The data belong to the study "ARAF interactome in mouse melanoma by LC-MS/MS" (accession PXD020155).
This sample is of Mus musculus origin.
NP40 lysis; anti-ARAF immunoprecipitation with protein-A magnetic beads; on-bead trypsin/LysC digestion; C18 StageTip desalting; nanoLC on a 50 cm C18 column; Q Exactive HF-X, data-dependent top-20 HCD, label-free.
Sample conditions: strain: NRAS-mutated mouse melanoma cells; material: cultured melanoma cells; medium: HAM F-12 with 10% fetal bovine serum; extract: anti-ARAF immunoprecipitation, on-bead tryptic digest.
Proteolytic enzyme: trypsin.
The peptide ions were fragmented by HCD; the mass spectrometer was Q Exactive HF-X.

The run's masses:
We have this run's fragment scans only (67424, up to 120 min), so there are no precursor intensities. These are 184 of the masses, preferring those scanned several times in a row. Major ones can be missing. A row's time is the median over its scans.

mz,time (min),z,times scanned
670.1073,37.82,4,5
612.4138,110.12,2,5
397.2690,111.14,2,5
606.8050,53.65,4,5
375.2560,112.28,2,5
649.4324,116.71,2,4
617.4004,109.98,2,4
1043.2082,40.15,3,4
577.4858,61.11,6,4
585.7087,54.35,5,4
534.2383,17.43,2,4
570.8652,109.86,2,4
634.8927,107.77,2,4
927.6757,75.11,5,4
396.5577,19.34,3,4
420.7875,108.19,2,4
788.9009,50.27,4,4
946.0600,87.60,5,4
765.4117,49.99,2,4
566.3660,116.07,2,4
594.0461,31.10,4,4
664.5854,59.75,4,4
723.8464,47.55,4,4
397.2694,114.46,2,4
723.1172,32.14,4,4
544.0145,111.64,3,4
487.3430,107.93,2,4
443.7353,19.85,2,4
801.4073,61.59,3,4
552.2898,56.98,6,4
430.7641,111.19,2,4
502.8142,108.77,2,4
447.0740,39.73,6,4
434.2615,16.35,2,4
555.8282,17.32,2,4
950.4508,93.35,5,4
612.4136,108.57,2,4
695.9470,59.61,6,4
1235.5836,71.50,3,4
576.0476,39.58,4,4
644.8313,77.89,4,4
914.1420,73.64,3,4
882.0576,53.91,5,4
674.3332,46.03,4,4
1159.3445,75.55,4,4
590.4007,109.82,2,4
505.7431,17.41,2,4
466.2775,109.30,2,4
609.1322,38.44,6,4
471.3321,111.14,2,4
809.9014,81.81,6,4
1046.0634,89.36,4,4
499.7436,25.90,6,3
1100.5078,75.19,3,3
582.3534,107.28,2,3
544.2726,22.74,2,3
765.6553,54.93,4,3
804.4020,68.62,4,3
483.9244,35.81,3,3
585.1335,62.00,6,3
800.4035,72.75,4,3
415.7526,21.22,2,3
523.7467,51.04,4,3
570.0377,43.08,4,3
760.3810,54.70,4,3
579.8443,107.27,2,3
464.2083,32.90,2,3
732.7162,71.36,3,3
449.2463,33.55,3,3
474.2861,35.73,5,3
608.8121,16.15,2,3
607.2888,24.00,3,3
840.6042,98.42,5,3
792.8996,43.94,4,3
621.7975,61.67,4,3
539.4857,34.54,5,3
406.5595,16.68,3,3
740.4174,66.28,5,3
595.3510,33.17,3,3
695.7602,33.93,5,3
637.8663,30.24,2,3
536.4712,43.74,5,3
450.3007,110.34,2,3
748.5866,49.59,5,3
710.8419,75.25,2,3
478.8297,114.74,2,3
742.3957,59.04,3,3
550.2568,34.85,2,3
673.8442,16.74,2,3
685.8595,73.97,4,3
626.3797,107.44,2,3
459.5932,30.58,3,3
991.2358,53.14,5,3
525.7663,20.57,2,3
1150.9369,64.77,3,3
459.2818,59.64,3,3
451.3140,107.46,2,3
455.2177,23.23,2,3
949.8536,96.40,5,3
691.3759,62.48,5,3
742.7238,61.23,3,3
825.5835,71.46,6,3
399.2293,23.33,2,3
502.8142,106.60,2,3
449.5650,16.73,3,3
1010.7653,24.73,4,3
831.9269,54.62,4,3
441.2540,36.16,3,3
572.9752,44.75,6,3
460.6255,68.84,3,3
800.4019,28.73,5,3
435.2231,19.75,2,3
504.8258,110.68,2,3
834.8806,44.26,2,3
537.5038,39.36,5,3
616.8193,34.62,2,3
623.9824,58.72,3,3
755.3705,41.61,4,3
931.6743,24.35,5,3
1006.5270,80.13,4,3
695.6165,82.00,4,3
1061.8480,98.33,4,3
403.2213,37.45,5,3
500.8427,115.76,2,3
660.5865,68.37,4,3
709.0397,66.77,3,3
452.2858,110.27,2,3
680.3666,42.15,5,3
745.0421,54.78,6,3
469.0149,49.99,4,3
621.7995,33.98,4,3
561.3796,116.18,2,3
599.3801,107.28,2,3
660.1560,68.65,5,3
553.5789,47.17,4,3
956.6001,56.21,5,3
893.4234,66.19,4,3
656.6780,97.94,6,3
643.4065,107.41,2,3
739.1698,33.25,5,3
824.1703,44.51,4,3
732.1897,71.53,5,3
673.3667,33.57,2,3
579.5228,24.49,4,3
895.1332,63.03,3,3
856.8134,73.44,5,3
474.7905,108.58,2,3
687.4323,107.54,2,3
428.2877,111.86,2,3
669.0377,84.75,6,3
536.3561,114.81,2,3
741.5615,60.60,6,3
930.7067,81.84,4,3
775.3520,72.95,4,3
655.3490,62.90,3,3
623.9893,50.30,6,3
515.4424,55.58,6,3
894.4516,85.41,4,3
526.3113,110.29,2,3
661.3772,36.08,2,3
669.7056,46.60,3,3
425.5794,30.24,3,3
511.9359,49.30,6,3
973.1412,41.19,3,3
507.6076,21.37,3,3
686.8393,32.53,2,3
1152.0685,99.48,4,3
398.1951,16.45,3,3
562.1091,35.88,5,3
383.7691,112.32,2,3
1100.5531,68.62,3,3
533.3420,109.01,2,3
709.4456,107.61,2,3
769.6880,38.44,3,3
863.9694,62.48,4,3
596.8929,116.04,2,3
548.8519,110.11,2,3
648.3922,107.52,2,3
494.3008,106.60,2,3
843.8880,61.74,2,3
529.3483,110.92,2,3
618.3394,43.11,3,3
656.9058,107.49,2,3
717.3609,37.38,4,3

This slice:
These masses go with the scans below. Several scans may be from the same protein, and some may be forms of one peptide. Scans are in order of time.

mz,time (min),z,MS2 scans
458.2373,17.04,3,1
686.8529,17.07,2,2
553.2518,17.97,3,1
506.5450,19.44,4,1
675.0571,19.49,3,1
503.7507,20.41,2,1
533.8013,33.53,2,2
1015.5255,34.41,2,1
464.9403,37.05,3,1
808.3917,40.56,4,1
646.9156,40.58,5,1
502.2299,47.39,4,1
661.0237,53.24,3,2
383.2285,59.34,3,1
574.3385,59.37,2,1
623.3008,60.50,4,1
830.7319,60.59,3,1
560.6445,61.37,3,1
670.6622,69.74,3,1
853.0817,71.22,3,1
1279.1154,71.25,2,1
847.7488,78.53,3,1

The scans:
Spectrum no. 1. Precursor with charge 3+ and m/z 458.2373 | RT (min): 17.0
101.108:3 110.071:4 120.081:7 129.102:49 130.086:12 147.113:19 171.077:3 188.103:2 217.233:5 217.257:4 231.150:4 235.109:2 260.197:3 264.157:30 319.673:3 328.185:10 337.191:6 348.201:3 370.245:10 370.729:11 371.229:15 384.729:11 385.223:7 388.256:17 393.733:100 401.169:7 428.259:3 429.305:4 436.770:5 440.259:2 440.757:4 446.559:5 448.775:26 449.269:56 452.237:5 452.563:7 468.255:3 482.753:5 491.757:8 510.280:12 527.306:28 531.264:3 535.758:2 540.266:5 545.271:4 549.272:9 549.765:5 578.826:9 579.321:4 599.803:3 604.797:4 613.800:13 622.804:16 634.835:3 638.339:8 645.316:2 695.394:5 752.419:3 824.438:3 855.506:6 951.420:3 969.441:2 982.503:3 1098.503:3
Identified fragments: 147.113 (y1+ +K) | 385.223 (y3+ +TH) | 695.394 (y6+ +GPR) | 348.201 (y6++) | 824.438 (y7+ +E) | 982.503 (y9+ +GT) | 491.757 (y9++) | 622.804 (y11++ +FD) | 549.272 (b5+) | 545.271 (b10++) | 613.800 (b11++ +H) | 129.102 (y1-H2O+) | 130.086 (y1-NH3+) | 482.753 (y9-H2O++) | 540.266 (y10-H2O++) | 604.797 (b11-H2O++) | 101.108 (a1+) | 452.237 (p-H2O+++) | 452.563 (p-NH3+++) | 110.071 (immonium H) | 120.081 (immonium F)
Ranking:
1. KFDGTEGPRTHK | 0.99
From: La-related protein 1 (Larp1, Q6ZQ58)

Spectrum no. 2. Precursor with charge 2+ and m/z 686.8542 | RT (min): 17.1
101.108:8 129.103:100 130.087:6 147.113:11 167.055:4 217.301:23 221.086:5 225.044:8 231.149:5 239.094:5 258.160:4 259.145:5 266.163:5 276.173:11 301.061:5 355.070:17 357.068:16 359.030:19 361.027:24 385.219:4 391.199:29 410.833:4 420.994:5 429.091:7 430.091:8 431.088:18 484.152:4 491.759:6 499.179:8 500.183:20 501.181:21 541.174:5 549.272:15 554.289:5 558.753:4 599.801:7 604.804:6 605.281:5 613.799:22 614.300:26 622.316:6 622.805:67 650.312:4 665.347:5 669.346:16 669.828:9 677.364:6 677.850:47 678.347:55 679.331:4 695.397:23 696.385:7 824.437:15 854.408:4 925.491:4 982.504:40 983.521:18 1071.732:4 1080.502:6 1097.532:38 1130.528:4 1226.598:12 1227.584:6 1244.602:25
Same neutral mass as scan 1, at another charge and at about the same time. The peaks in common include scan 1's b11++, y1+, y3+, y6+, y7+, y9+, y9++ and y11++.
Identified fragments: 147.113 (y1+ +K) | 385.219 (y3+ +TH) | 695.397 (y6+ +GPR) | 824.437 (y7+ +E) | 925.491 (y8+ +T) | 982.504 (y9+ +G) | 491.759 (y9++) | 1097.532 (y10+ +D) | 1244.602 (y11+ +F) | 622.805 (y11++) | 276.173 (b2+ +KF) | 391.199 (b3+ +D) | 549.272 (b5+ +GT) | 1226.598 (b11+) | 613.799 (b11++) | 129.103 (y1-H2O+) | 130.087 (y1-NH3+) | 266.163 (y2-H2O+) | 1080.502 (y10-NH3+) | 1227.584 (y11-NH3+) | 614.300 (y11-NH3++) | 258.160 (b2-H2O+) | 259.145 (b2-NH3+) | 604.804 (b11-H2O++) | 605.281 (b11-NH3++) | 101.108 (a1+) | 677.850 (p-H2O++) | 678.347 (p-NH3++)
Ranking:
1. KFDGTEGPRTHK | 0.99
From: La-related protein 1 (Larp1, Q6ZQ58)

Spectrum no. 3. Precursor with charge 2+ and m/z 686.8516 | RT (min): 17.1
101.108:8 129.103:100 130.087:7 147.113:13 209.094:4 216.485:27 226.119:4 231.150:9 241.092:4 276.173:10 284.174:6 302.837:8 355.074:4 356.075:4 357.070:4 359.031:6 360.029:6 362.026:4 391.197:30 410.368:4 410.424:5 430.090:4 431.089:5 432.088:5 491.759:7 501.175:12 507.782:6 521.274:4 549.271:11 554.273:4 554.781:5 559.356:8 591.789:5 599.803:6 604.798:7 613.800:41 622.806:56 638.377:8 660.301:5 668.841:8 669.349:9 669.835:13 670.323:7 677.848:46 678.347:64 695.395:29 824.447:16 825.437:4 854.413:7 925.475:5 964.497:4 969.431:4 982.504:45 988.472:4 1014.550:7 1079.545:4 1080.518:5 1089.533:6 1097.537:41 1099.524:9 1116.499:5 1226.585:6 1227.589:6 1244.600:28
Same neutral mass as scan 1, at another charge and at about the same time. Shared peaks include scan 1's b5+, b11++, y1+, y6+, y7+, y9+, y9++ and y11++.
Identified fragments: 147.113 (y1+ +K) | 284.174 (y2+ +H) | 638.377 (y5+ +PRT) | 695.395 (y6+ +G) | 824.447 (y7+ +E) | 925.475 (y8+ +T) | 982.504 (y9+ +G) | 491.759 (y9++) | 1097.537 (y10+ +D) | 1244.600 (y11+ +F) | 622.806 (y11++) | 276.173 (b2+ +KF) | 391.197 (b3+ +D) | 549.271 (b5+ +GT) | 988.472 (b9+) | 1089.533 (b10+ +T) | 1226.585 (b11+ +H) | 613.800 (b11++) | 129.103 (y1-H2O+) | 130.087 (y1-NH3+) | 964.497 (y9-H2O+) | 1080.518 (y10-NH3+) | 1227.589 (y11-NH3+) | 660.301 (b6-H2O+) | 604.798 (b11-H2O++) | 101.108 (a1+) | 521.274 (a5+) | 677.848 (p-H2O++) | 678.347 (p-NH3++)
Ranking:
1. KFDGTEGPRTHK | 0.99
From: La-related protein 1 (Larp1, Q6ZQ58)

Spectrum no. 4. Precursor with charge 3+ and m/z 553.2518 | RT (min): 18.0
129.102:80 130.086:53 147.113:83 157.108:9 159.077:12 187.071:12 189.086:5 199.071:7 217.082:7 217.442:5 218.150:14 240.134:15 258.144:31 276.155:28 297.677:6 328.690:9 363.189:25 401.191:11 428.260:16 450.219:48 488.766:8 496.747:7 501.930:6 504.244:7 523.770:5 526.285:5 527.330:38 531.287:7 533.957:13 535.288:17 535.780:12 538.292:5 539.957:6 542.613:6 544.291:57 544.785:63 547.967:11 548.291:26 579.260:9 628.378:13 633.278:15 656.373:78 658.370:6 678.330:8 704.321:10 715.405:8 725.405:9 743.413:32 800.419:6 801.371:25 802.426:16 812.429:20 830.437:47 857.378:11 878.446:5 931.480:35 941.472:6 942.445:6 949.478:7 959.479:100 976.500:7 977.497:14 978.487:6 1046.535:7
Identified fragments: 147.113 (y1+ +K) | 218.150 (y2+ +A) | 504.244 (y5+ +NGD) | 633.278 (y6+ +E) | 704.321 (y7+ +A) | 801.371 (y8+ +P) | 401.191 (y8++) | 187.071 (b2+ +AD) | 857.378 (b9+) | 129.102 (y1-H2O+) | 130.086 (y1-NH3+) | 159.077 (a2+)
Ranking:
1. ADAGKDANNPAENGDAK | 0.90
From: Non-histone chromosomal protein HMG-17 (Hmgn2, P09602)
Probable second peptide in the scan: RATVVESSEK, 2+, precursor 553.30. Ions: 276.155 (y2+) | 363.189 (y3+) | 428.260 (b4+) | 450.219 (y4+) | 527.330 (b5+) | 579.260 (y5+) | 656.373 (b6+) | 678.330 (y6+) | 830.437 (b8+) | 878.446 (y8+) | 949.478 (y9+) | 959.479 (b9+)

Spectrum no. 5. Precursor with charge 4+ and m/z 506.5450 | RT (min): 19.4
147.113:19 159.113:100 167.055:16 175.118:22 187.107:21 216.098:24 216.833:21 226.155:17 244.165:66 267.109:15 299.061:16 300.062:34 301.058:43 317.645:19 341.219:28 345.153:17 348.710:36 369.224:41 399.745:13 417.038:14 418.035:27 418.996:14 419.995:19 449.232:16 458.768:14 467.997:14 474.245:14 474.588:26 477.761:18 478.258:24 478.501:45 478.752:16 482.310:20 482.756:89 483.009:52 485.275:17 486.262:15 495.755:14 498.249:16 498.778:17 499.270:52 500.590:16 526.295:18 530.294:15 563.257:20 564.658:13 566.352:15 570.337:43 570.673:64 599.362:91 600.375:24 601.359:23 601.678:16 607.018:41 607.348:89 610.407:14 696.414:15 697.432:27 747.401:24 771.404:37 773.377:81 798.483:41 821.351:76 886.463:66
Identified fragments: 147.113 (y1+ +K) | 244.165 (y2+ +P) | 341.219 (y3+ +P) | 566.352 (y10++) | 570.337 (y15+++) | 187.107 (b2+ +SV) | 226.155 (y2-H2O+) | 159.113 (a2+) | 570.673 (y15+++ 13C)
Ranking:
1. SVQPQSHKPQPARKLPPK | 0.90
From: La-related protein 1 (Larp1, Q6ZQ58)

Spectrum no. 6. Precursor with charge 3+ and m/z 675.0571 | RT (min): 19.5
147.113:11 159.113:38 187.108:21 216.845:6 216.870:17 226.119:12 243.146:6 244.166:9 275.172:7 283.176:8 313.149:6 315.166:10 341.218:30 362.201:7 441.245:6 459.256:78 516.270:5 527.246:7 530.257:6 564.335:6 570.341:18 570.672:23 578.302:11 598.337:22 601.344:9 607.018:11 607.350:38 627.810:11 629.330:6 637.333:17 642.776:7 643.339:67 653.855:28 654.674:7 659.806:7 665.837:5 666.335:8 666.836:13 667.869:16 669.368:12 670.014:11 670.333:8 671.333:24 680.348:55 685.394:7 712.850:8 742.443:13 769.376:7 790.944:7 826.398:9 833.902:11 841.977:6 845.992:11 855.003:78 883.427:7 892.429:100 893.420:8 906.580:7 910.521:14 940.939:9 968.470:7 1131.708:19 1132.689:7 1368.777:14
Same neutral mass as scan 5, at another charge and at about the same time. Recurring here: scan 5's b2+, y1+, y2+, y3+ and y15+++.
Identified fragments: 147.113 (y1+ +K) | 244.166 (y2+ +P) | 341.218 (y3+ +P) | 906.580 (y8+) | 1131.708 (y10+ +PQ) | 742.443 (y13++ +SHK) | 855.003 (y15++ +PQ) | 570.341 (y15+++) | 187.108 (b2+ +SV) | 315.166 (b3+ +Q) | 643.339 (b12++) | 841.977 (b15++ +RKL) | 845.992 (y15-H2O++) | 910.521 (y16-NH3++) | 159.113 (a2+) | 313.149 (internal PQS) | 578.302 (internal PQSHK) | 570.672 (y15+++ 13C)
Ranking:
1. SVQPQSHKPQPARKLPPK | 0.99
From: La-related protein 1 (Larp1, Q6ZQ58)

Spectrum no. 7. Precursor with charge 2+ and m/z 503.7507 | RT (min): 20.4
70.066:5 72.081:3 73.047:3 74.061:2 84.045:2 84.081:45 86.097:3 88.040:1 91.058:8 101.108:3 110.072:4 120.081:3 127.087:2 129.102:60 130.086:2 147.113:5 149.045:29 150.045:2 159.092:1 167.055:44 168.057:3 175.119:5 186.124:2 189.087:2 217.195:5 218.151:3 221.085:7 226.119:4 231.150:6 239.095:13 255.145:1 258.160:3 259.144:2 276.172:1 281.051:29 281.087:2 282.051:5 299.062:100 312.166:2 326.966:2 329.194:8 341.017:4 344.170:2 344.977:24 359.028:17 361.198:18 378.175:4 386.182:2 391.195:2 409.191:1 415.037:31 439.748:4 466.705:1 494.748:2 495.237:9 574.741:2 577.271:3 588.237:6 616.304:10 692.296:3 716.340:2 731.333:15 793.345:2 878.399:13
Relative to scan 3, the neutral mass is about 366.20 Da lighter. Shared peaks include scan 3's b2+ and b3+. Shifted by that mass: that scan's y6+ to 329.194 (y3+ here), y9+ to 616.304 (y6+ here), y10+ to 731.333 (y7+ here), y11+ to 878.399 (y8+ here).
Identified fragments: 175.119 (y1+ +R) | 329.194 (y3+ +GP) | 616.304 (y6+ +GTE) | 731.333 (y7+ +D) | 878.399 (y8+ +F) | 276.172 (b2+ +KF) | 391.195 (b3+ +D) | 255.145 (y2-NH3+) | 312.166 (y3-NH3+) | 258.160 (b2-H2O+) | 259.144 (b2-NH3+) | 101.108 (a1+) | 494.748 (p-H2O++) | 495.237 (p-NH3++) | 70.066 (immonium P) | 74.061 (immonium T) | 84.045 (immonium E-H2O) | 84.081 (immonium K-NH3) | 88.040 (immonium D) | 120.081 (immonium F)
Ranking:
1. KFDGTEGPR | 0.90
From: La-related protein 1 (Larp1, Q6ZQ58)
Probable second peptide in the scan: NRDSDKTDTDWR, 3+, precursor 503.56. Ions: 361.198 (y2+) | 577.271 (y4+) | 588.237 (b5+) | 692.296 (y5+) | 793.345 (y6+)

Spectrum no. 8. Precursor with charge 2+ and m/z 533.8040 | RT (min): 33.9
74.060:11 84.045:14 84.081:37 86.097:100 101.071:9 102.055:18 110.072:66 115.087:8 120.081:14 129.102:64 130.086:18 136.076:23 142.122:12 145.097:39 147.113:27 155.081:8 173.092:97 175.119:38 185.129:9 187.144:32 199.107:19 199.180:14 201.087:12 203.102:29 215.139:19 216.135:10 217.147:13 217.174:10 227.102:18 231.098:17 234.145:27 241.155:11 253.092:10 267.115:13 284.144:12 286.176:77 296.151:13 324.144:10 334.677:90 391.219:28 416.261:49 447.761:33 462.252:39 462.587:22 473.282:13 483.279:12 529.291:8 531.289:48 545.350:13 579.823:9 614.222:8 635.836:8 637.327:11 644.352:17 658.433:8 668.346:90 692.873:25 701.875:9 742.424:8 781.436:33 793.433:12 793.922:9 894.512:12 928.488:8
Identified fragments: 175.119 (y1+ +R) | 416.261 (y4+ +GLA) | 531.289 (y5+ +D) | 668.346 (y6+ +H) | 334.677 (y6++) | 781.436 (y7+ +I) | 391.219 (y7++) | 894.512 (y8+ +L) | 447.761 (y8++) | 483.279 (y9++ +A) | 173.092 (b2+ +TA) | 286.176 (b3+ +L) | 155.081 (b2-H2O+) | 74.060 (a1+) | 145.097 (a2+) | 185.129 (internal AL) | 253.092 (internal HD) | 86.097 (immonium L/I) | 110.072 (immonium H)
Ranking:
1. TALIHDGLAR | 0.99
From: Small ribosomal subunit protein eS12 (Rps12, P63323)

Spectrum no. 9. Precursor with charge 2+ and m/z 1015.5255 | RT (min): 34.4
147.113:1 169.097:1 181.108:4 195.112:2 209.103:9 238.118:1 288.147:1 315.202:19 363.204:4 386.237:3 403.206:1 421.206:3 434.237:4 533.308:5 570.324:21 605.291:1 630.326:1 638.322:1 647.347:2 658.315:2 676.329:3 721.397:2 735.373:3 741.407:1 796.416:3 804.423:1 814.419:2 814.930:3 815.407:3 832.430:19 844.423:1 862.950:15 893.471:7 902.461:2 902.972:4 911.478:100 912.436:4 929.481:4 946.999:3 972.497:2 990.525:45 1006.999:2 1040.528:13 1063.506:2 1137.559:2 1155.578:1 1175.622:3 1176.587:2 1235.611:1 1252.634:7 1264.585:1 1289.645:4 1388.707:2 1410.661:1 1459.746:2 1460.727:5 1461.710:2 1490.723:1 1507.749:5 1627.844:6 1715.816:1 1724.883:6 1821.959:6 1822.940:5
Identified fragments: 147.113 (y1+ +K) | 315.202 (y3+ +PA) | 386.237 (y4+ +A) | 570.324 (y6+ +PS) | 796.416 (y8+ +PE) | 893.471 (y9+ +P) | 990.525 (y10+ +P) | 1175.622 (y12+ +GQ) | 1289.645 (y13+ +N) | 1388.707 (y14+ +V) | 1459.746 (y15+ +A) | 1627.844 (y17+ +PA) | 814.419 (y17++) | 1724.883 (y18+ +P) | 862.950 (y18++) | 1821.959 (y19+ +P) | 911.478 (y19++) | 946.999 (y20++ +A) | 209.103 (b2+ +HA) | 403.206 (b4+ +PP) | 741.407 (b8+) | 1040.528 (b11+ +NGQ) | 1137.559 (b12+ +P) | 1460.727 (b15+ +PPE) | 1715.816 (b18+ +PSA) | 972.497 (y10-H2O+) | 902.461 (y19-H2O++) | 902.972 (y19-NH3++) | 288.147 (b3-H2O+) | 181.108 (a2+) | 1006.999 (p-NH3++) | 169.097 (internal AP) | 195.112 (internal PP) | 363.204 (internal APPP) | 421.206 (internal PPPE) | 434.237 (internal PPPAA) | 533.308 (internal PPPAAV) | 605.291 (internal PPPEPS)
Ranking:
1. HAPPPAAVNGQPPPEPSAPAK | 0.99
From: La-related protein 1 (Larp1, Q6ZQ58)

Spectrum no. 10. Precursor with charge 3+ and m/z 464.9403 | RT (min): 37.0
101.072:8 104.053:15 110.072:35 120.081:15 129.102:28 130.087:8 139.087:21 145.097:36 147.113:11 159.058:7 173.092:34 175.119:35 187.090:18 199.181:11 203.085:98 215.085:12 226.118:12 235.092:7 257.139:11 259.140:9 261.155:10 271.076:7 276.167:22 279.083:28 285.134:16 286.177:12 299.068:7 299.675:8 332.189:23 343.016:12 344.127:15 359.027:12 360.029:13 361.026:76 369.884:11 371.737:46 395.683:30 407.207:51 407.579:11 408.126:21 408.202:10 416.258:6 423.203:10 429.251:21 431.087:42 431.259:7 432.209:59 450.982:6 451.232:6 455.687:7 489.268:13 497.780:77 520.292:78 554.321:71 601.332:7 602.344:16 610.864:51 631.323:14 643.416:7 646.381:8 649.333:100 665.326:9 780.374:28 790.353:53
Relative to scan 8, the neutral mass is about 326.21 Da heavier. Shared peaks include scan 8's b2+, b3+ and y1+. Shifted by that mass, divided by the ion's charge: that scan's y6++ to 497.780 (y9++ here), y7++ to 554.321 (y10++ here), y8++ to 610.864 (y11++ here), y9++ to 646.381 (y12++ here).
Identified fragments: 175.119 (y1+ +R) | 371.737 (y7++) | 429.251 (y8++ +D) | 497.780 (y9++ +H) | 554.321 (y10++ +I) | 369.884 (y10+++) | 610.864 (y11++ +L) | 407.579 (y11+++) | 646.381 (y12++ +A) | 431.259 (y12+++) | 173.092 (b2+ +TA) | 286.177 (b3+ +L) | 489.268 (y9-NH3++) | 601.332 (b12-NH3++) | 145.097 (a2+) | 110.072 (immonium H)
Ranking:
1. TALIHDGLARGIR | 0.99
From: Small ribosomal subunit protein eS12 (Rps12, P63323)
Probable second peptide in the scan: M(+15.99)MEIMTR, 2+, precursor 464.21. Ions: 276.167 (y2+) | 279.083 (b2+) | 407.207 (y3+) | 408.126 (b3+) | 520.292 (y4+) | 649.333 (y5+) | 780.374 (y6+)

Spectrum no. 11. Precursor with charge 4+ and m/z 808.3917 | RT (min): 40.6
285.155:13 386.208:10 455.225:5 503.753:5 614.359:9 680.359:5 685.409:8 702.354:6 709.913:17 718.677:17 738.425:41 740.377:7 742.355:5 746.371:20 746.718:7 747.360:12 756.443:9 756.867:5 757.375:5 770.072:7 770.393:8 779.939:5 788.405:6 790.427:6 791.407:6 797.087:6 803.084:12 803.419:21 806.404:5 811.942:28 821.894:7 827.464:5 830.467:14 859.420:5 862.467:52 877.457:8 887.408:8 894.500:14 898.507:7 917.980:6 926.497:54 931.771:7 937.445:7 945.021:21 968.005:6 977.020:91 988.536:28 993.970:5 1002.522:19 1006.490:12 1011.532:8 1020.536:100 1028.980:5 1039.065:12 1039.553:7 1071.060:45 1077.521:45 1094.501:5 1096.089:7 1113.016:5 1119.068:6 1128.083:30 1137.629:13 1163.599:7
Identified fragments: 1028.980 (y20++) | 718.677 (y21+++ +P) | 1113.016 (y22++ +A) | 742.355 (y22+++) | 806.404 (b8+) | 877.457 (b9+ +A) | 1006.490 (b10+ +E) | 503.753 (b10++) | 1077.521 (b11+ +A) | 931.771 (b28+++) | 788.405 (b8-H2O+)
Ranking:
1. ESPRPPAAAEAPAGSDGEDGGRRDFVEAPPPK | 0.60
From: La-related protein 1 (Larp1, Q6ZQ58), if the peptide is right

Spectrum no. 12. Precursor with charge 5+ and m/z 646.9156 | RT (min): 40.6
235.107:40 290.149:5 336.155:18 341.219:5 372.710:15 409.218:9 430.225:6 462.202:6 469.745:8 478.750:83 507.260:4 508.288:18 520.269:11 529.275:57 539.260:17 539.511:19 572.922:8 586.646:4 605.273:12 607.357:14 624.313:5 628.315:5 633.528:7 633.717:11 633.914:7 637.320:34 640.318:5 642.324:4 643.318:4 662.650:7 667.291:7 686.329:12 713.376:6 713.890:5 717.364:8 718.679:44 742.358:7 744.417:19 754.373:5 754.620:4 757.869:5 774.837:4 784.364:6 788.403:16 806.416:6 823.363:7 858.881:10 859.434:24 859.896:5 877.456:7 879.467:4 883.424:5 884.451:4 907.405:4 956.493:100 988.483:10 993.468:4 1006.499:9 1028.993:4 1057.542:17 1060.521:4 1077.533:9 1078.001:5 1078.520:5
Identified fragments: 341.219 (y3+ +PPK) | 713.376 (y13++) | 993.468 (y19++) | 662.650 (y19+++) | 1028.993 (y20++ +A) | 686.329 (y20+++) | 718.679 (y21+++ +P) | 742.358 (y22+++ +A) | 806.416 (b8+) | 877.456 (b9+ +A) | 1006.499 (b10+ +E) | 1077.533 (b11+ +A) | 717.364 (b7-H2O+) | 788.403 (b8-H2O+) | 859.434 (b9-H2O+) | 430.225 (b9-H2O++) | 988.483 (b10-H2O+) | 643.318 (p-H2O^5)
Ranking:
1. ESPRPPAAAEAPAGSDGEDGGRRDFVEAPPPK | 0.90
From: La-related protein 1 (Larp1, Q6ZQ58)
Probable second peptide in the scan: SFTPDHVVYAR, 2+, precursor 646.32. Ions: 235.107 (b2+) | 336.155 (b3+) | 409.218 (y3+) | 508.288 (y4+) | 607.357 (y5+) | 744.417 (y6+) | 784.364 (b7+) | 956.493 (y8+) | 1057.542 (y9+)

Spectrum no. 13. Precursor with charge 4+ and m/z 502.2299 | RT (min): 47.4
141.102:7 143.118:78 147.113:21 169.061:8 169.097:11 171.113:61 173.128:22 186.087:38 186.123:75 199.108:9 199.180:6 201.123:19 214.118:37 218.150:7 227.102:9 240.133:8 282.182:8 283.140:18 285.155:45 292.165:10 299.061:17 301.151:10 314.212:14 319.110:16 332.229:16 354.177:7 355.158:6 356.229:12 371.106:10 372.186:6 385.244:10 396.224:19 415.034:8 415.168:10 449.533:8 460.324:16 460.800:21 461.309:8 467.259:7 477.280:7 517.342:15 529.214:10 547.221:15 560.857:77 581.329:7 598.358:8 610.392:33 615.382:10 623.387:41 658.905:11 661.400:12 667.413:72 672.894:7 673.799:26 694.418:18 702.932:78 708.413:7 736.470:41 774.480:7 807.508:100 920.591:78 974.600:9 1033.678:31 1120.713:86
Identified fragments: no assignments
Ranking: no confident match
Several fragments fit a peptide of similar m/z: VANVSLLALYKGKK, 3+, precursor 501.98. Ions: 147.113 (y1+) | 171.113 (b2+) | 285.155 (b3+) | 332.229 (y3+) | 460.324 (y4+) | 623.387 (y5+) | 736.470 (y6+) | 807.508 (y7+) | 920.591 (y8+) | 1033.678 (y9+) | 1120.713 (y10+)

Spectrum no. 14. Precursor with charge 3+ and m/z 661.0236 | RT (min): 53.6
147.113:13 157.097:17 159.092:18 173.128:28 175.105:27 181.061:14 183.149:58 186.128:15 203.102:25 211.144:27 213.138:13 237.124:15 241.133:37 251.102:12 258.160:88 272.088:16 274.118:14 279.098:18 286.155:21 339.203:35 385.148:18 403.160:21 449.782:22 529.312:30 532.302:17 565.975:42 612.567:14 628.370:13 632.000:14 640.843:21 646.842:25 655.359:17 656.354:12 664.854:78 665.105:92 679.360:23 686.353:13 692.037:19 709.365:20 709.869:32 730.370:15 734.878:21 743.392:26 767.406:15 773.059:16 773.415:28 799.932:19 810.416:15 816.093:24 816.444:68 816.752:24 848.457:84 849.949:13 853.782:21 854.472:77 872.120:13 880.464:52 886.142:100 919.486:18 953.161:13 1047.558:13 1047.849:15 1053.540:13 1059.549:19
Identified fragments: 147.113 (y1+ +K) | 529.312 (y4+ +PRE) | 854.472 (y7+ +PEV) | 679.360 (y11++) | 743.392 (y12++ +Q) | 799.932 (y13++ +L) | 848.457 (y14++ +P) | 565.975 (y14+++) | 286.155 (b2+ +WV) | 734.878 (y12-NH3++) | 258.160 (a2+) | 339.203 (internal PLQ) | 159.092 (immonium W)
Ranking:
1. WVPLQIDM(+15.99)KPEVPREK | 0.99
From: La-related protein 1 (Larp1, Q6ZQ58)

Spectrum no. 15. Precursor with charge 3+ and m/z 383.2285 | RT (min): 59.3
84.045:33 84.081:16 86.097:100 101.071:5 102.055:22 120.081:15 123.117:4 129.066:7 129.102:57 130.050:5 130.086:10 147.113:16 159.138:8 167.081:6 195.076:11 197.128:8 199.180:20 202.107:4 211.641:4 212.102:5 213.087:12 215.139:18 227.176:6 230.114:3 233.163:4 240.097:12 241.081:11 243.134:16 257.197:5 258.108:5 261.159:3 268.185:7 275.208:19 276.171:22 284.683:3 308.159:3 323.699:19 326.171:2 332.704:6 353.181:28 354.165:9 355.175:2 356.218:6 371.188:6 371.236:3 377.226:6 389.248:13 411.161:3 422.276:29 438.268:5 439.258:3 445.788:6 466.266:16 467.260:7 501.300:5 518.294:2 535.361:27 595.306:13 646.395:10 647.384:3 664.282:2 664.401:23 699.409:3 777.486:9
Identified fragments: 147.113 (y1+ +K) | 275.208 (y2+ +K) | 422.276 (y3+ +F) | 211.641 (y3++) | 535.361 (y4+ +L) | 268.185 (y4++) | 664.401 (y5+ +E) | 332.704 (y5++) | 777.486 (y6+ +L) | 389.248 (y6++) | 445.788 (y7++ +L) | 258.108 (b2+ +QE) | 371.188 (b3+ +L) | 129.102 (y1-H2O+) | 130.086 (y1-NH3+) | 257.197 (y2-H2O+) | 646.395 (y5-H2O+) | 323.699 (y5-H2O++) | 501.300 (y8-H2O++) | 240.097 (b2-H2O+) | 241.081 (b2-NH3+) | 353.181 (b3-H2O+) | 354.165 (b3-NH3+) | 466.266 (b4-H2O+) | 595.306 (b5-H2O+) | 101.071 (a1+) | 230.114 (a2+) | 377.226 (p-H2O+++) | 199.180 (internal LL-CO) | 215.139 (internal EL-CO) | 227.176 (internal LL) | 233.163 (internal LF-CO) | 243.134 (internal EL) | 261.159 (internal LF) | 276.171 (internal FK) | 356.218 (internal ELL) | 518.294 (internal ELFK) | 84.045 (immonium E-H2O) | 84.081 (immonium K-NH3) | 86.097 (immonium L/I) | 102.055 (immonium E) | 120.081 (immonium F)
Ranking:
1. QELLELFKK | 0.99
From: Large subunit GTPase 1 homolog (Lsg1, Q3UM18)

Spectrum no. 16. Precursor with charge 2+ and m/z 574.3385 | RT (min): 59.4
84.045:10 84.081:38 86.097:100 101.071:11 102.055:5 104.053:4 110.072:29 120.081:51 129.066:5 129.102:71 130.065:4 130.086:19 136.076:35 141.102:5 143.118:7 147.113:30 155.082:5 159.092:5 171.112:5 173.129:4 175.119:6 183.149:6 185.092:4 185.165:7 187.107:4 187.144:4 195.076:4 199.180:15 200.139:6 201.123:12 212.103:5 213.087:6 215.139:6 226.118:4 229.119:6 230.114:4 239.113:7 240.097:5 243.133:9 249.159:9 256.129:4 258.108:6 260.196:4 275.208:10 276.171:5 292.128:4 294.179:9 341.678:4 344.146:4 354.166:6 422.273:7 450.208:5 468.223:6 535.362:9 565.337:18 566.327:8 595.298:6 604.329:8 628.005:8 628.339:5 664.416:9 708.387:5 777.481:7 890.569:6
Same neutral mass as scan 15, in a different charge state and at about the same time. The peaks in common include that scan's b2+, y1+, y2+, y3+, y4+, y5+ and y6+.
Identified fragments: 147.113 (y1+ +K) | 275.208 (y2+ +K) | 422.273 (y3+ +F) | 535.362 (y4+ +L) | 664.416 (y5+ +E) | 777.481 (y6+ +L) | 890.569 (y7+ +L) | 258.108 (b2+ +QE) | 129.102 (y1-H2O+) | 130.086 (y1-NH3+) | 240.097 (b2-H2O+) | 354.166 (b3-NH3+) | 595.298 (b5-H2O+) | 708.387 (b6-H2O+) | 101.071 (a1+) | 230.114 (a2+) | 565.337 (p-H2O++) | 215.139 (internal EL-CO) | 243.133 (internal EL) | 276.171 (internal FK) | 84.045 (immonium E-H2O) | 84.081 (immonium K-NH3) | 86.097 (immonium L/I) | 102.055 (immonium E) | 120.081 (immonium F)
Ranking:
1. QELLELFKK | 0.99
From: Large subunit GTPase 1 homolog (Lsg1, Q3UM18)

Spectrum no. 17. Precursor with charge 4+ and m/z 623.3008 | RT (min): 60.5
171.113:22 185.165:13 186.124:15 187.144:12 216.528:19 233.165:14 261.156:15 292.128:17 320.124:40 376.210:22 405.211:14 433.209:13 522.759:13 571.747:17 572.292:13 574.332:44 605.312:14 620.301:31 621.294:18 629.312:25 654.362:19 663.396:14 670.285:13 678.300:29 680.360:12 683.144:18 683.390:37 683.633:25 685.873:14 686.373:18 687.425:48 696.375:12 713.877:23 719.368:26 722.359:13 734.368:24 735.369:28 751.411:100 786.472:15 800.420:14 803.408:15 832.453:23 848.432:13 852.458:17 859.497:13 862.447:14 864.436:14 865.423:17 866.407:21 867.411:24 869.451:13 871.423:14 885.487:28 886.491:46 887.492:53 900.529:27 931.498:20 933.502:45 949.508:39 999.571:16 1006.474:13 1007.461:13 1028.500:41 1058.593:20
Identified fragments: 654.362 (y6+) | 751.411 (y7+ +P) | 376.210 (y7++) | 852.458 (y8+ +T) | 949.508 (y9+ +P) | 186.124 (b2+ +KG) | 571.747 (b11++) | 678.300 (b13++ +VN) | 931.498 (y9-H2O+) | 522.759 (b11-H3PO4++) | 572.292 (b12-H3PO4++) | 629.312 (b13-H3PO4++) | 722.359 (b14-H3PO4++) | 320.124 (internal GDF)
Ranking:
1. KGS(+79.97)KVGDFGDAVNWPTPGEIAHK | 0.80
From: La-related protein 1 (Larp1, Q6ZQ58), if the peptide is right

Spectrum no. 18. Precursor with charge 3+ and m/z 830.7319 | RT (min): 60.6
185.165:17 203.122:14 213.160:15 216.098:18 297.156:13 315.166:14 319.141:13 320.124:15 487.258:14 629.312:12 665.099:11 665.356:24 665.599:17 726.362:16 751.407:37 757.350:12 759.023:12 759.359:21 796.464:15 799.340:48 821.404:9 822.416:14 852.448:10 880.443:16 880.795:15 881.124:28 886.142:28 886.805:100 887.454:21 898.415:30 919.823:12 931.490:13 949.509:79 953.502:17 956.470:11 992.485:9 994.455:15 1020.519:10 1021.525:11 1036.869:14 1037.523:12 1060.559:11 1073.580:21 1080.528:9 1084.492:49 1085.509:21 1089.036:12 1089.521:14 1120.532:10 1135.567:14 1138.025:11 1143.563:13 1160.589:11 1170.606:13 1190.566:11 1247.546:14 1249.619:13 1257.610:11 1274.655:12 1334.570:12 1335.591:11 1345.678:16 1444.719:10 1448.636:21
Identified fragments: 751.407 (y7+) | 852.448 (y8+ +T) | 949.509 (y9+ +P) | 1135.567 (y10+ +W) | 1249.619 (y11+ +N) | 931.490 (y9-H2O+) | 759.359 (y14-NH3++) | 1143.563 (b12-H3PO4+) | 1257.610 (b13-H3PO4+) | 629.312 (b13-H3PO4++) | 821.404 (b16-H3PO4++) | 898.415 (b18-H3PO4++)
Ranking:
1. KGS(+79.97)KVGDFGDAVNWPTPGEIAHK | 0.50
From: La-related protein 1 (Larp1, Q6ZQ58), if the peptide is right

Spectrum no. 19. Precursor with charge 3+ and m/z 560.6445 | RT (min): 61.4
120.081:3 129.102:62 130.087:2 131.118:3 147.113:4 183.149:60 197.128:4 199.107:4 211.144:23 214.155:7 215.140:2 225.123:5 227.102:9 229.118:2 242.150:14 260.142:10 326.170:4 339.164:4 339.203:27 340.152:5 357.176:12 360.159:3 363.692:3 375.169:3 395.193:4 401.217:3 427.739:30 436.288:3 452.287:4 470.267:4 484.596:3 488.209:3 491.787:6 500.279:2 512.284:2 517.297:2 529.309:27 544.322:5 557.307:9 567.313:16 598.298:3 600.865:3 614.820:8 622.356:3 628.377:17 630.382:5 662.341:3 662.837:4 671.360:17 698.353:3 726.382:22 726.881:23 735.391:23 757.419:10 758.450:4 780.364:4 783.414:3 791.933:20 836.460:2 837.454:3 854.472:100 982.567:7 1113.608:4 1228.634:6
Against scan 14, this peptide measures about 301.14 Da lighter. The peaks in common include that scan's y1+, y4+ and y7+.
Identified fragments: 147.113 (y1+ +K) | 529.309 (y4+ +PRE) | 628.377 (y5+ +V) | 757.419 (y6+ +E) | 854.472 (y7+ +P) | 427.739 (y7++) | 982.567 (y8+ +K) | 491.787 (y8++) | 1113.608 (y9+ +M) | 557.307 (y9++) | 1228.634 (y10+ +D) | 614.820 (y10++) | 671.360 (y11++ +I) | 735.391 (y12++ +Q) | 791.933 (y13++ +L) | 211.144 (b2+ +PL) | 339.203 (b3+ +Q) | 452.287 (b4+ +I) | 567.313 (b5+ +D) | 698.353 (b6+ +M) | 129.102 (y1-H2O+) | 130.087 (y1-NH3+) | 512.284 (y4-NH3+) | 836.460 (y7-H2O+) | 726.382 (y12-H2O++) | 726.881 (y12-NH3++) | 783.414 (y13-NH3++) | 183.149 (a2+) | 197.128 (internal VP) | 199.107 (internal PE-CO) | 214.155 (internal LQ-CO) | 227.102 (internal PE) | 229.118 (internal ID) | 242.150 (internal LQ) | 260.142 (internal MK) | 326.170 (internal PEV) | 357.176 (internal QID) | 360.159 (internal IDM) | 375.169 (internal DMK)
Ranking:
1. PLQIDMKPEVPREK | 0.99
From: La-related protein 1 (Larp1, Q6ZQ58)

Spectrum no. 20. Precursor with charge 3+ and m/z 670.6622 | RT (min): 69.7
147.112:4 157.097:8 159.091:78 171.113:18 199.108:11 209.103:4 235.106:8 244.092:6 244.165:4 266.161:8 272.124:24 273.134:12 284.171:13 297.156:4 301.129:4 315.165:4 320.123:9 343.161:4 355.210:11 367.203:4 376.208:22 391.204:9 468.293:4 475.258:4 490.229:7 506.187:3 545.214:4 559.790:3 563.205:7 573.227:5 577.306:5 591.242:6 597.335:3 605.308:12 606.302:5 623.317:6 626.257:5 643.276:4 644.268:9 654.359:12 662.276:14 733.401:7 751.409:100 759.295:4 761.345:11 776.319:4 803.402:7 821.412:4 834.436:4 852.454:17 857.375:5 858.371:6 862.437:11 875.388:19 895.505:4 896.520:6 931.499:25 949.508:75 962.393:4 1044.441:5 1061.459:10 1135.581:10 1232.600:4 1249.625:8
Identified fragments: 147.112 (y1+ +K) | 284.171 (y2+ +H) | 355.210 (y3+ +A) | 468.293 (y4+ +I) | 597.335 (y5+ +E) | 654.359 (y6+ +G) | 751.409 (y7+ +P) | 376.208 (y7++) | 852.454 (y8+ +T) | 949.508 (y9+ +P) | 475.258 (y9++) | 1135.581 (y10+ +W) | 1249.625 (y11+ +N) | 157.097 (b2+ +VG) | 272.124 (b3+ +D) | 591.242 (b6+ +FGD) | 662.276 (b7+ +A) | 761.345 (b8+ +V) | 875.388 (b9+ +N) | 1061.459 (b10+ +W) | 266.161 (y2-H2O+) | 733.401 (y7-H2O+) | 367.203 (y7-H2O++) | 931.499 (y9-H2O+) | 559.790 (y10-NH3++) | 1232.600 (y11-NH3+) | 573.227 (b6-H2O+) | 644.268 (b7-H2O+) | 857.375 (b9-H2O+) | 1044.441 (b10-NH3+) | 171.113 (internal AV) | 199.108 (internal PT) | 209.103 (internal AH) | 244.092 (internal GDA) | 273.134 (internal NW-CO) | 301.129 (internal NW) | 320.123 (internal GDF) | 343.161 (internal GDAV) | 159.091 (immonium W)
Ranking:
1. VGDFGDAVNWPTPGEIAHK | 0.99
From: La-related protein 1 (Larp1, Q6ZQ58)

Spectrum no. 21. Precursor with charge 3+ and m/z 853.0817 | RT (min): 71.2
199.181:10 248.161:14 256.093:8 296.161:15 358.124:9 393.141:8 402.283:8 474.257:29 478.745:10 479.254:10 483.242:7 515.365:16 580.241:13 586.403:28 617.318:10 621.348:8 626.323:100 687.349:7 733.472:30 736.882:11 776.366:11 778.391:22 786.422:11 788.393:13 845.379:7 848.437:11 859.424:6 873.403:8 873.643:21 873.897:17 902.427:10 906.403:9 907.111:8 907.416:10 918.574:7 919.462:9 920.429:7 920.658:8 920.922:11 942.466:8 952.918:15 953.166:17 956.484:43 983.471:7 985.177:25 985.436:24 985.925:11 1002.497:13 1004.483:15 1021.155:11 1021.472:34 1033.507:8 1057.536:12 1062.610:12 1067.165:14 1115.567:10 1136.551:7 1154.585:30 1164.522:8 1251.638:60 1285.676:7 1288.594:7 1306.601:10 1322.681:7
Identified fragments: 248.161 (y2+ +TK) | 474.257 (y4+ +PE) | 788.393 (y6+ +WQ) | 859.424 (y7+ +A) | 956.484 (y8+ +P) | 478.745 (y8++) | 1057.536 (y9+ +T) | 1154.585 (y10+ +P) | 1251.638 (y11+ +P) | 626.323 (y11++) | 1322.681 (y12+ +A) | 1306.601 (b13+) | 617.318 (y11-H2O++) | 256.093 (b3-H2O+) | 1288.594 (b13-H2O+) | 296.161 (internal PPT) | 580.241 (internal PATYM(+15.99))
Ranking:
1. GSEPATYM(+15.99)PVSVAPPTPAWQPETK | 0.90
From: La-related protein 1 (Larp1, Q6ZQ58)

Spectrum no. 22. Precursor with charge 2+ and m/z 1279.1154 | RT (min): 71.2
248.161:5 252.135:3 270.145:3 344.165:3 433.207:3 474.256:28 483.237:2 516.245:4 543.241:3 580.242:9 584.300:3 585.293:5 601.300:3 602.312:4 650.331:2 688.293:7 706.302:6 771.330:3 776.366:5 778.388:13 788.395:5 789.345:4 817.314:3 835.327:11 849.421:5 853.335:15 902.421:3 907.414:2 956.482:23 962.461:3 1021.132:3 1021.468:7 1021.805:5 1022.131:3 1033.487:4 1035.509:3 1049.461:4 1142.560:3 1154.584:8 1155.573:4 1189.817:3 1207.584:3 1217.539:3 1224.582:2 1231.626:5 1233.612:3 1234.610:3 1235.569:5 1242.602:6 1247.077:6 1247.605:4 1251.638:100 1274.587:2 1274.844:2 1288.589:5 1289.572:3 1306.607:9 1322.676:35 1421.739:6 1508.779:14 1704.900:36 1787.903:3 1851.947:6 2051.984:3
Same neutral mass as scan 21, at another charge and at about the same time. The peaks in common include that scan's b13+, y2+, y4+, y6+, y8+, y10+, y11+ and y12+.
Identified fragments: 248.161 (y2+ +TK) | 474.256 (y4+ +PE) | 602.312 (y5+ +Q) | 788.395 (y6+ +W) | 956.482 (y8+ +PA) | 1154.584 (y10+ +PT) | 1251.638 (y11+ +P) | 1322.676 (y12+ +A) | 1421.739 (y13+ +V) | 1508.779 (y14+ +S) | 1704.900 (y16+ +PV) | 1851.947 (y17+ +M(+15.99)) | 1142.560 (y21++) | 543.241 (b6+) | 706.302 (b7+ +Y) | 853.335 (b8+ +M(+15.99)) | 1049.461 (b10+ +PV) | 1235.569 (b12+ +SV) | 1306.607 (b13+ +A) | 584.300 (y5-H2O+) | 585.293 (y5-NH3+) | 1233.612 (y11-H2O+) | 1234.610 (y11-NH3+) | 688.293 (b7-H2O+) | 789.345 (b8-CH4SO+) | 835.327 (b8-H2O+) | 1217.539 (b12-H2O+) | 1242.602 (b13-CH4SO+) | 1288.589 (b13-H2O+) | 1021.468 (a10+) | 252.135 (internal PAT-H2O) | 270.145 (internal PAT) | 344.165 (internal M(+15.99)PV) | 433.207 (internal PATY) | 483.237 (internal PAWQ) | 580.242 (internal PATYM(+15.99)) | 650.331 (internal PPTPAW)
Ranking:
1. GSEPATYM(+15.99)PVSVAPPTPAWQPETK | 0.99
From: La-related protein 1 (Larp1, Q6ZQ58)

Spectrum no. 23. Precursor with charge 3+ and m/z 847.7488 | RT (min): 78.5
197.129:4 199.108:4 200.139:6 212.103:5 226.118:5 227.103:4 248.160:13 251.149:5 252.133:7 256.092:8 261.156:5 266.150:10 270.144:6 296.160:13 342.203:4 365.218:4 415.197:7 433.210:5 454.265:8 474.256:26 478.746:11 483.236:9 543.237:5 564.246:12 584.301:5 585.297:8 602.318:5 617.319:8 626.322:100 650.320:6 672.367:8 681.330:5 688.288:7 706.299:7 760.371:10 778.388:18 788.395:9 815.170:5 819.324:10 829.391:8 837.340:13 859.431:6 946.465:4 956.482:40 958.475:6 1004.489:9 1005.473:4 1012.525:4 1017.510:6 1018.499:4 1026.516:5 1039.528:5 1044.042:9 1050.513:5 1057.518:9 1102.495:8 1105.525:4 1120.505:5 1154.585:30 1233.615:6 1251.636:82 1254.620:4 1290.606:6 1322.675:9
Against scan 22, this peptide measures about 15.99 Da lighter. Shared peaks include that scan's y2+, y4+, y5+, y6+, y8+, y10+, y11+ and y12+. Moved by the same mass: scan 22's b8+ to 837.340, b13+ to 1290.606.
Identified fragments: 248.160 (y2+ +TK) | 474.256 (y4+ +PE) | 602.318 (y5+ +Q) | 788.395 (y6+ +W) | 859.431 (y7+ +A) | 956.482 (y8+ +P) | 478.746 (y8++) | 1154.585 (y10+ +PT) | 1251.636 (y11+ +P) | 626.322 (y11++) | 1322.675 (y12+ +A) | 543.237 (b6+) | 706.299 (b7+ +Y) | 837.340 (b8+ +M) | 1120.505 (b11+ +PVS) | 1290.606 (b13+ +VA) | 584.301 (y5-H2O+) | 1039.528 (y9-H2O+) | 1233.615 (y11-H2O+) | 617.319 (y11-H2O++) | 256.092 (b3-H2O+) | 688.288 (b7-H2O+) | 1102.495 (b11-H2O+) | 197.129 (internal PV) | 199.108 (internal PT) | 226.118 (internal QP) | 227.103 (internal EP) | 252.133 (internal PAT-H2O) | 266.150 (internal APP) | 270.144 (internal PAT) | 296.160 (internal PPT) | 365.218 (internal VAPP) | 433.210 (internal PATY) | 454.265 (internal PVSVA) | 483.236 (internal PAWQ) | 564.246 (internal PATYM) | 681.330 (internal PTPAWQ)
Ranking:
1. GSEPATYMPVSVAPPTPAWQPETK | 0.99
From: La-related protein 1 (Larp1, Q6ZQ58)

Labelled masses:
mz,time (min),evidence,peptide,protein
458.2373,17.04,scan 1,KFDGTEGPRTHK,Larp1
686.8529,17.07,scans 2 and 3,KFDGTEGPRTHK,Larp1
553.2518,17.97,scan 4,ADAGKDANNPAENGDAK,Hmgn2
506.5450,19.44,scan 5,SVQPQSHKPQPARKLPPK,Larp1
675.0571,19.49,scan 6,SVQPQSHKPQPARKLPPK,Larp1
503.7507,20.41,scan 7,KFDGTEGPR,Larp1
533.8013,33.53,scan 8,TALIHDGLAR,Rps12
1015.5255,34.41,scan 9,HAPPPAAVNGQPPPEPSAPAK,Larp1
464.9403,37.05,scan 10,TALIHDGLARGIR,Rps12
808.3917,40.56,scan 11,ESPRPPAAAEAPAGSDGEDGGRRDFVEAPPPK (uncertain),"Larp1, if the peptide is right"
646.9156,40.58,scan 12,ESPRPPAAAEAPAGSDGEDGGRRDFVEAPPPK,Larp1
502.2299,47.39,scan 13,unknown,-
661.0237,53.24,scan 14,WVPLQIDM(+15.99)KPEVPREK,Larp1
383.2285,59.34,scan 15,QELLELFKK,Lsg1
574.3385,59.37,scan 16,QELLELFKK,Lsg1
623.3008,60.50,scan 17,KGS(+79.97)KVGDFGDAVNWPTPGEIAHK (uncertain),"Larp1, if the peptide is right"
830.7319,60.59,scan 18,KGS(+79.97)KVGDFGDAVNWPTPGEIAHK (only a guess),"Larp1, if the peptide is right"
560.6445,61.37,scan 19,PLQIDMKPEVPREK,Larp1
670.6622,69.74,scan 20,VGDFGDAVNWPTPGEIAHK,Larp1
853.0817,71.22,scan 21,GSEPATYM(+15.99)PVSVAPPTPAWQPETK,Larp1
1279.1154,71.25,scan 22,GSEPATYM(+15.99)PVSVAPPTPAWQPETK,Larp1
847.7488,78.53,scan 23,GSEPATYMPVSVAPPTPAWQPETK,Larp1

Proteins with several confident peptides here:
- Scans 1, 2, 3, 5, 6, 7, 9, 12, 14, 19, 20, 21, 22 and 23: 9 peptides of La-related protein 1 (Larp1, Q6ZQ58). These scans cover residues 67-98, 105-125, 140-176, 225-240, 263-286 and 342-353 of its 1072 residues. Scans 11, 17 and 18 may belong here too.
- Scans 8 and 10: 2 peptides of Small ribosomal subunit protein eS12 (Rps12, P63323). These scans cover residues 24-36 of its 132 residues.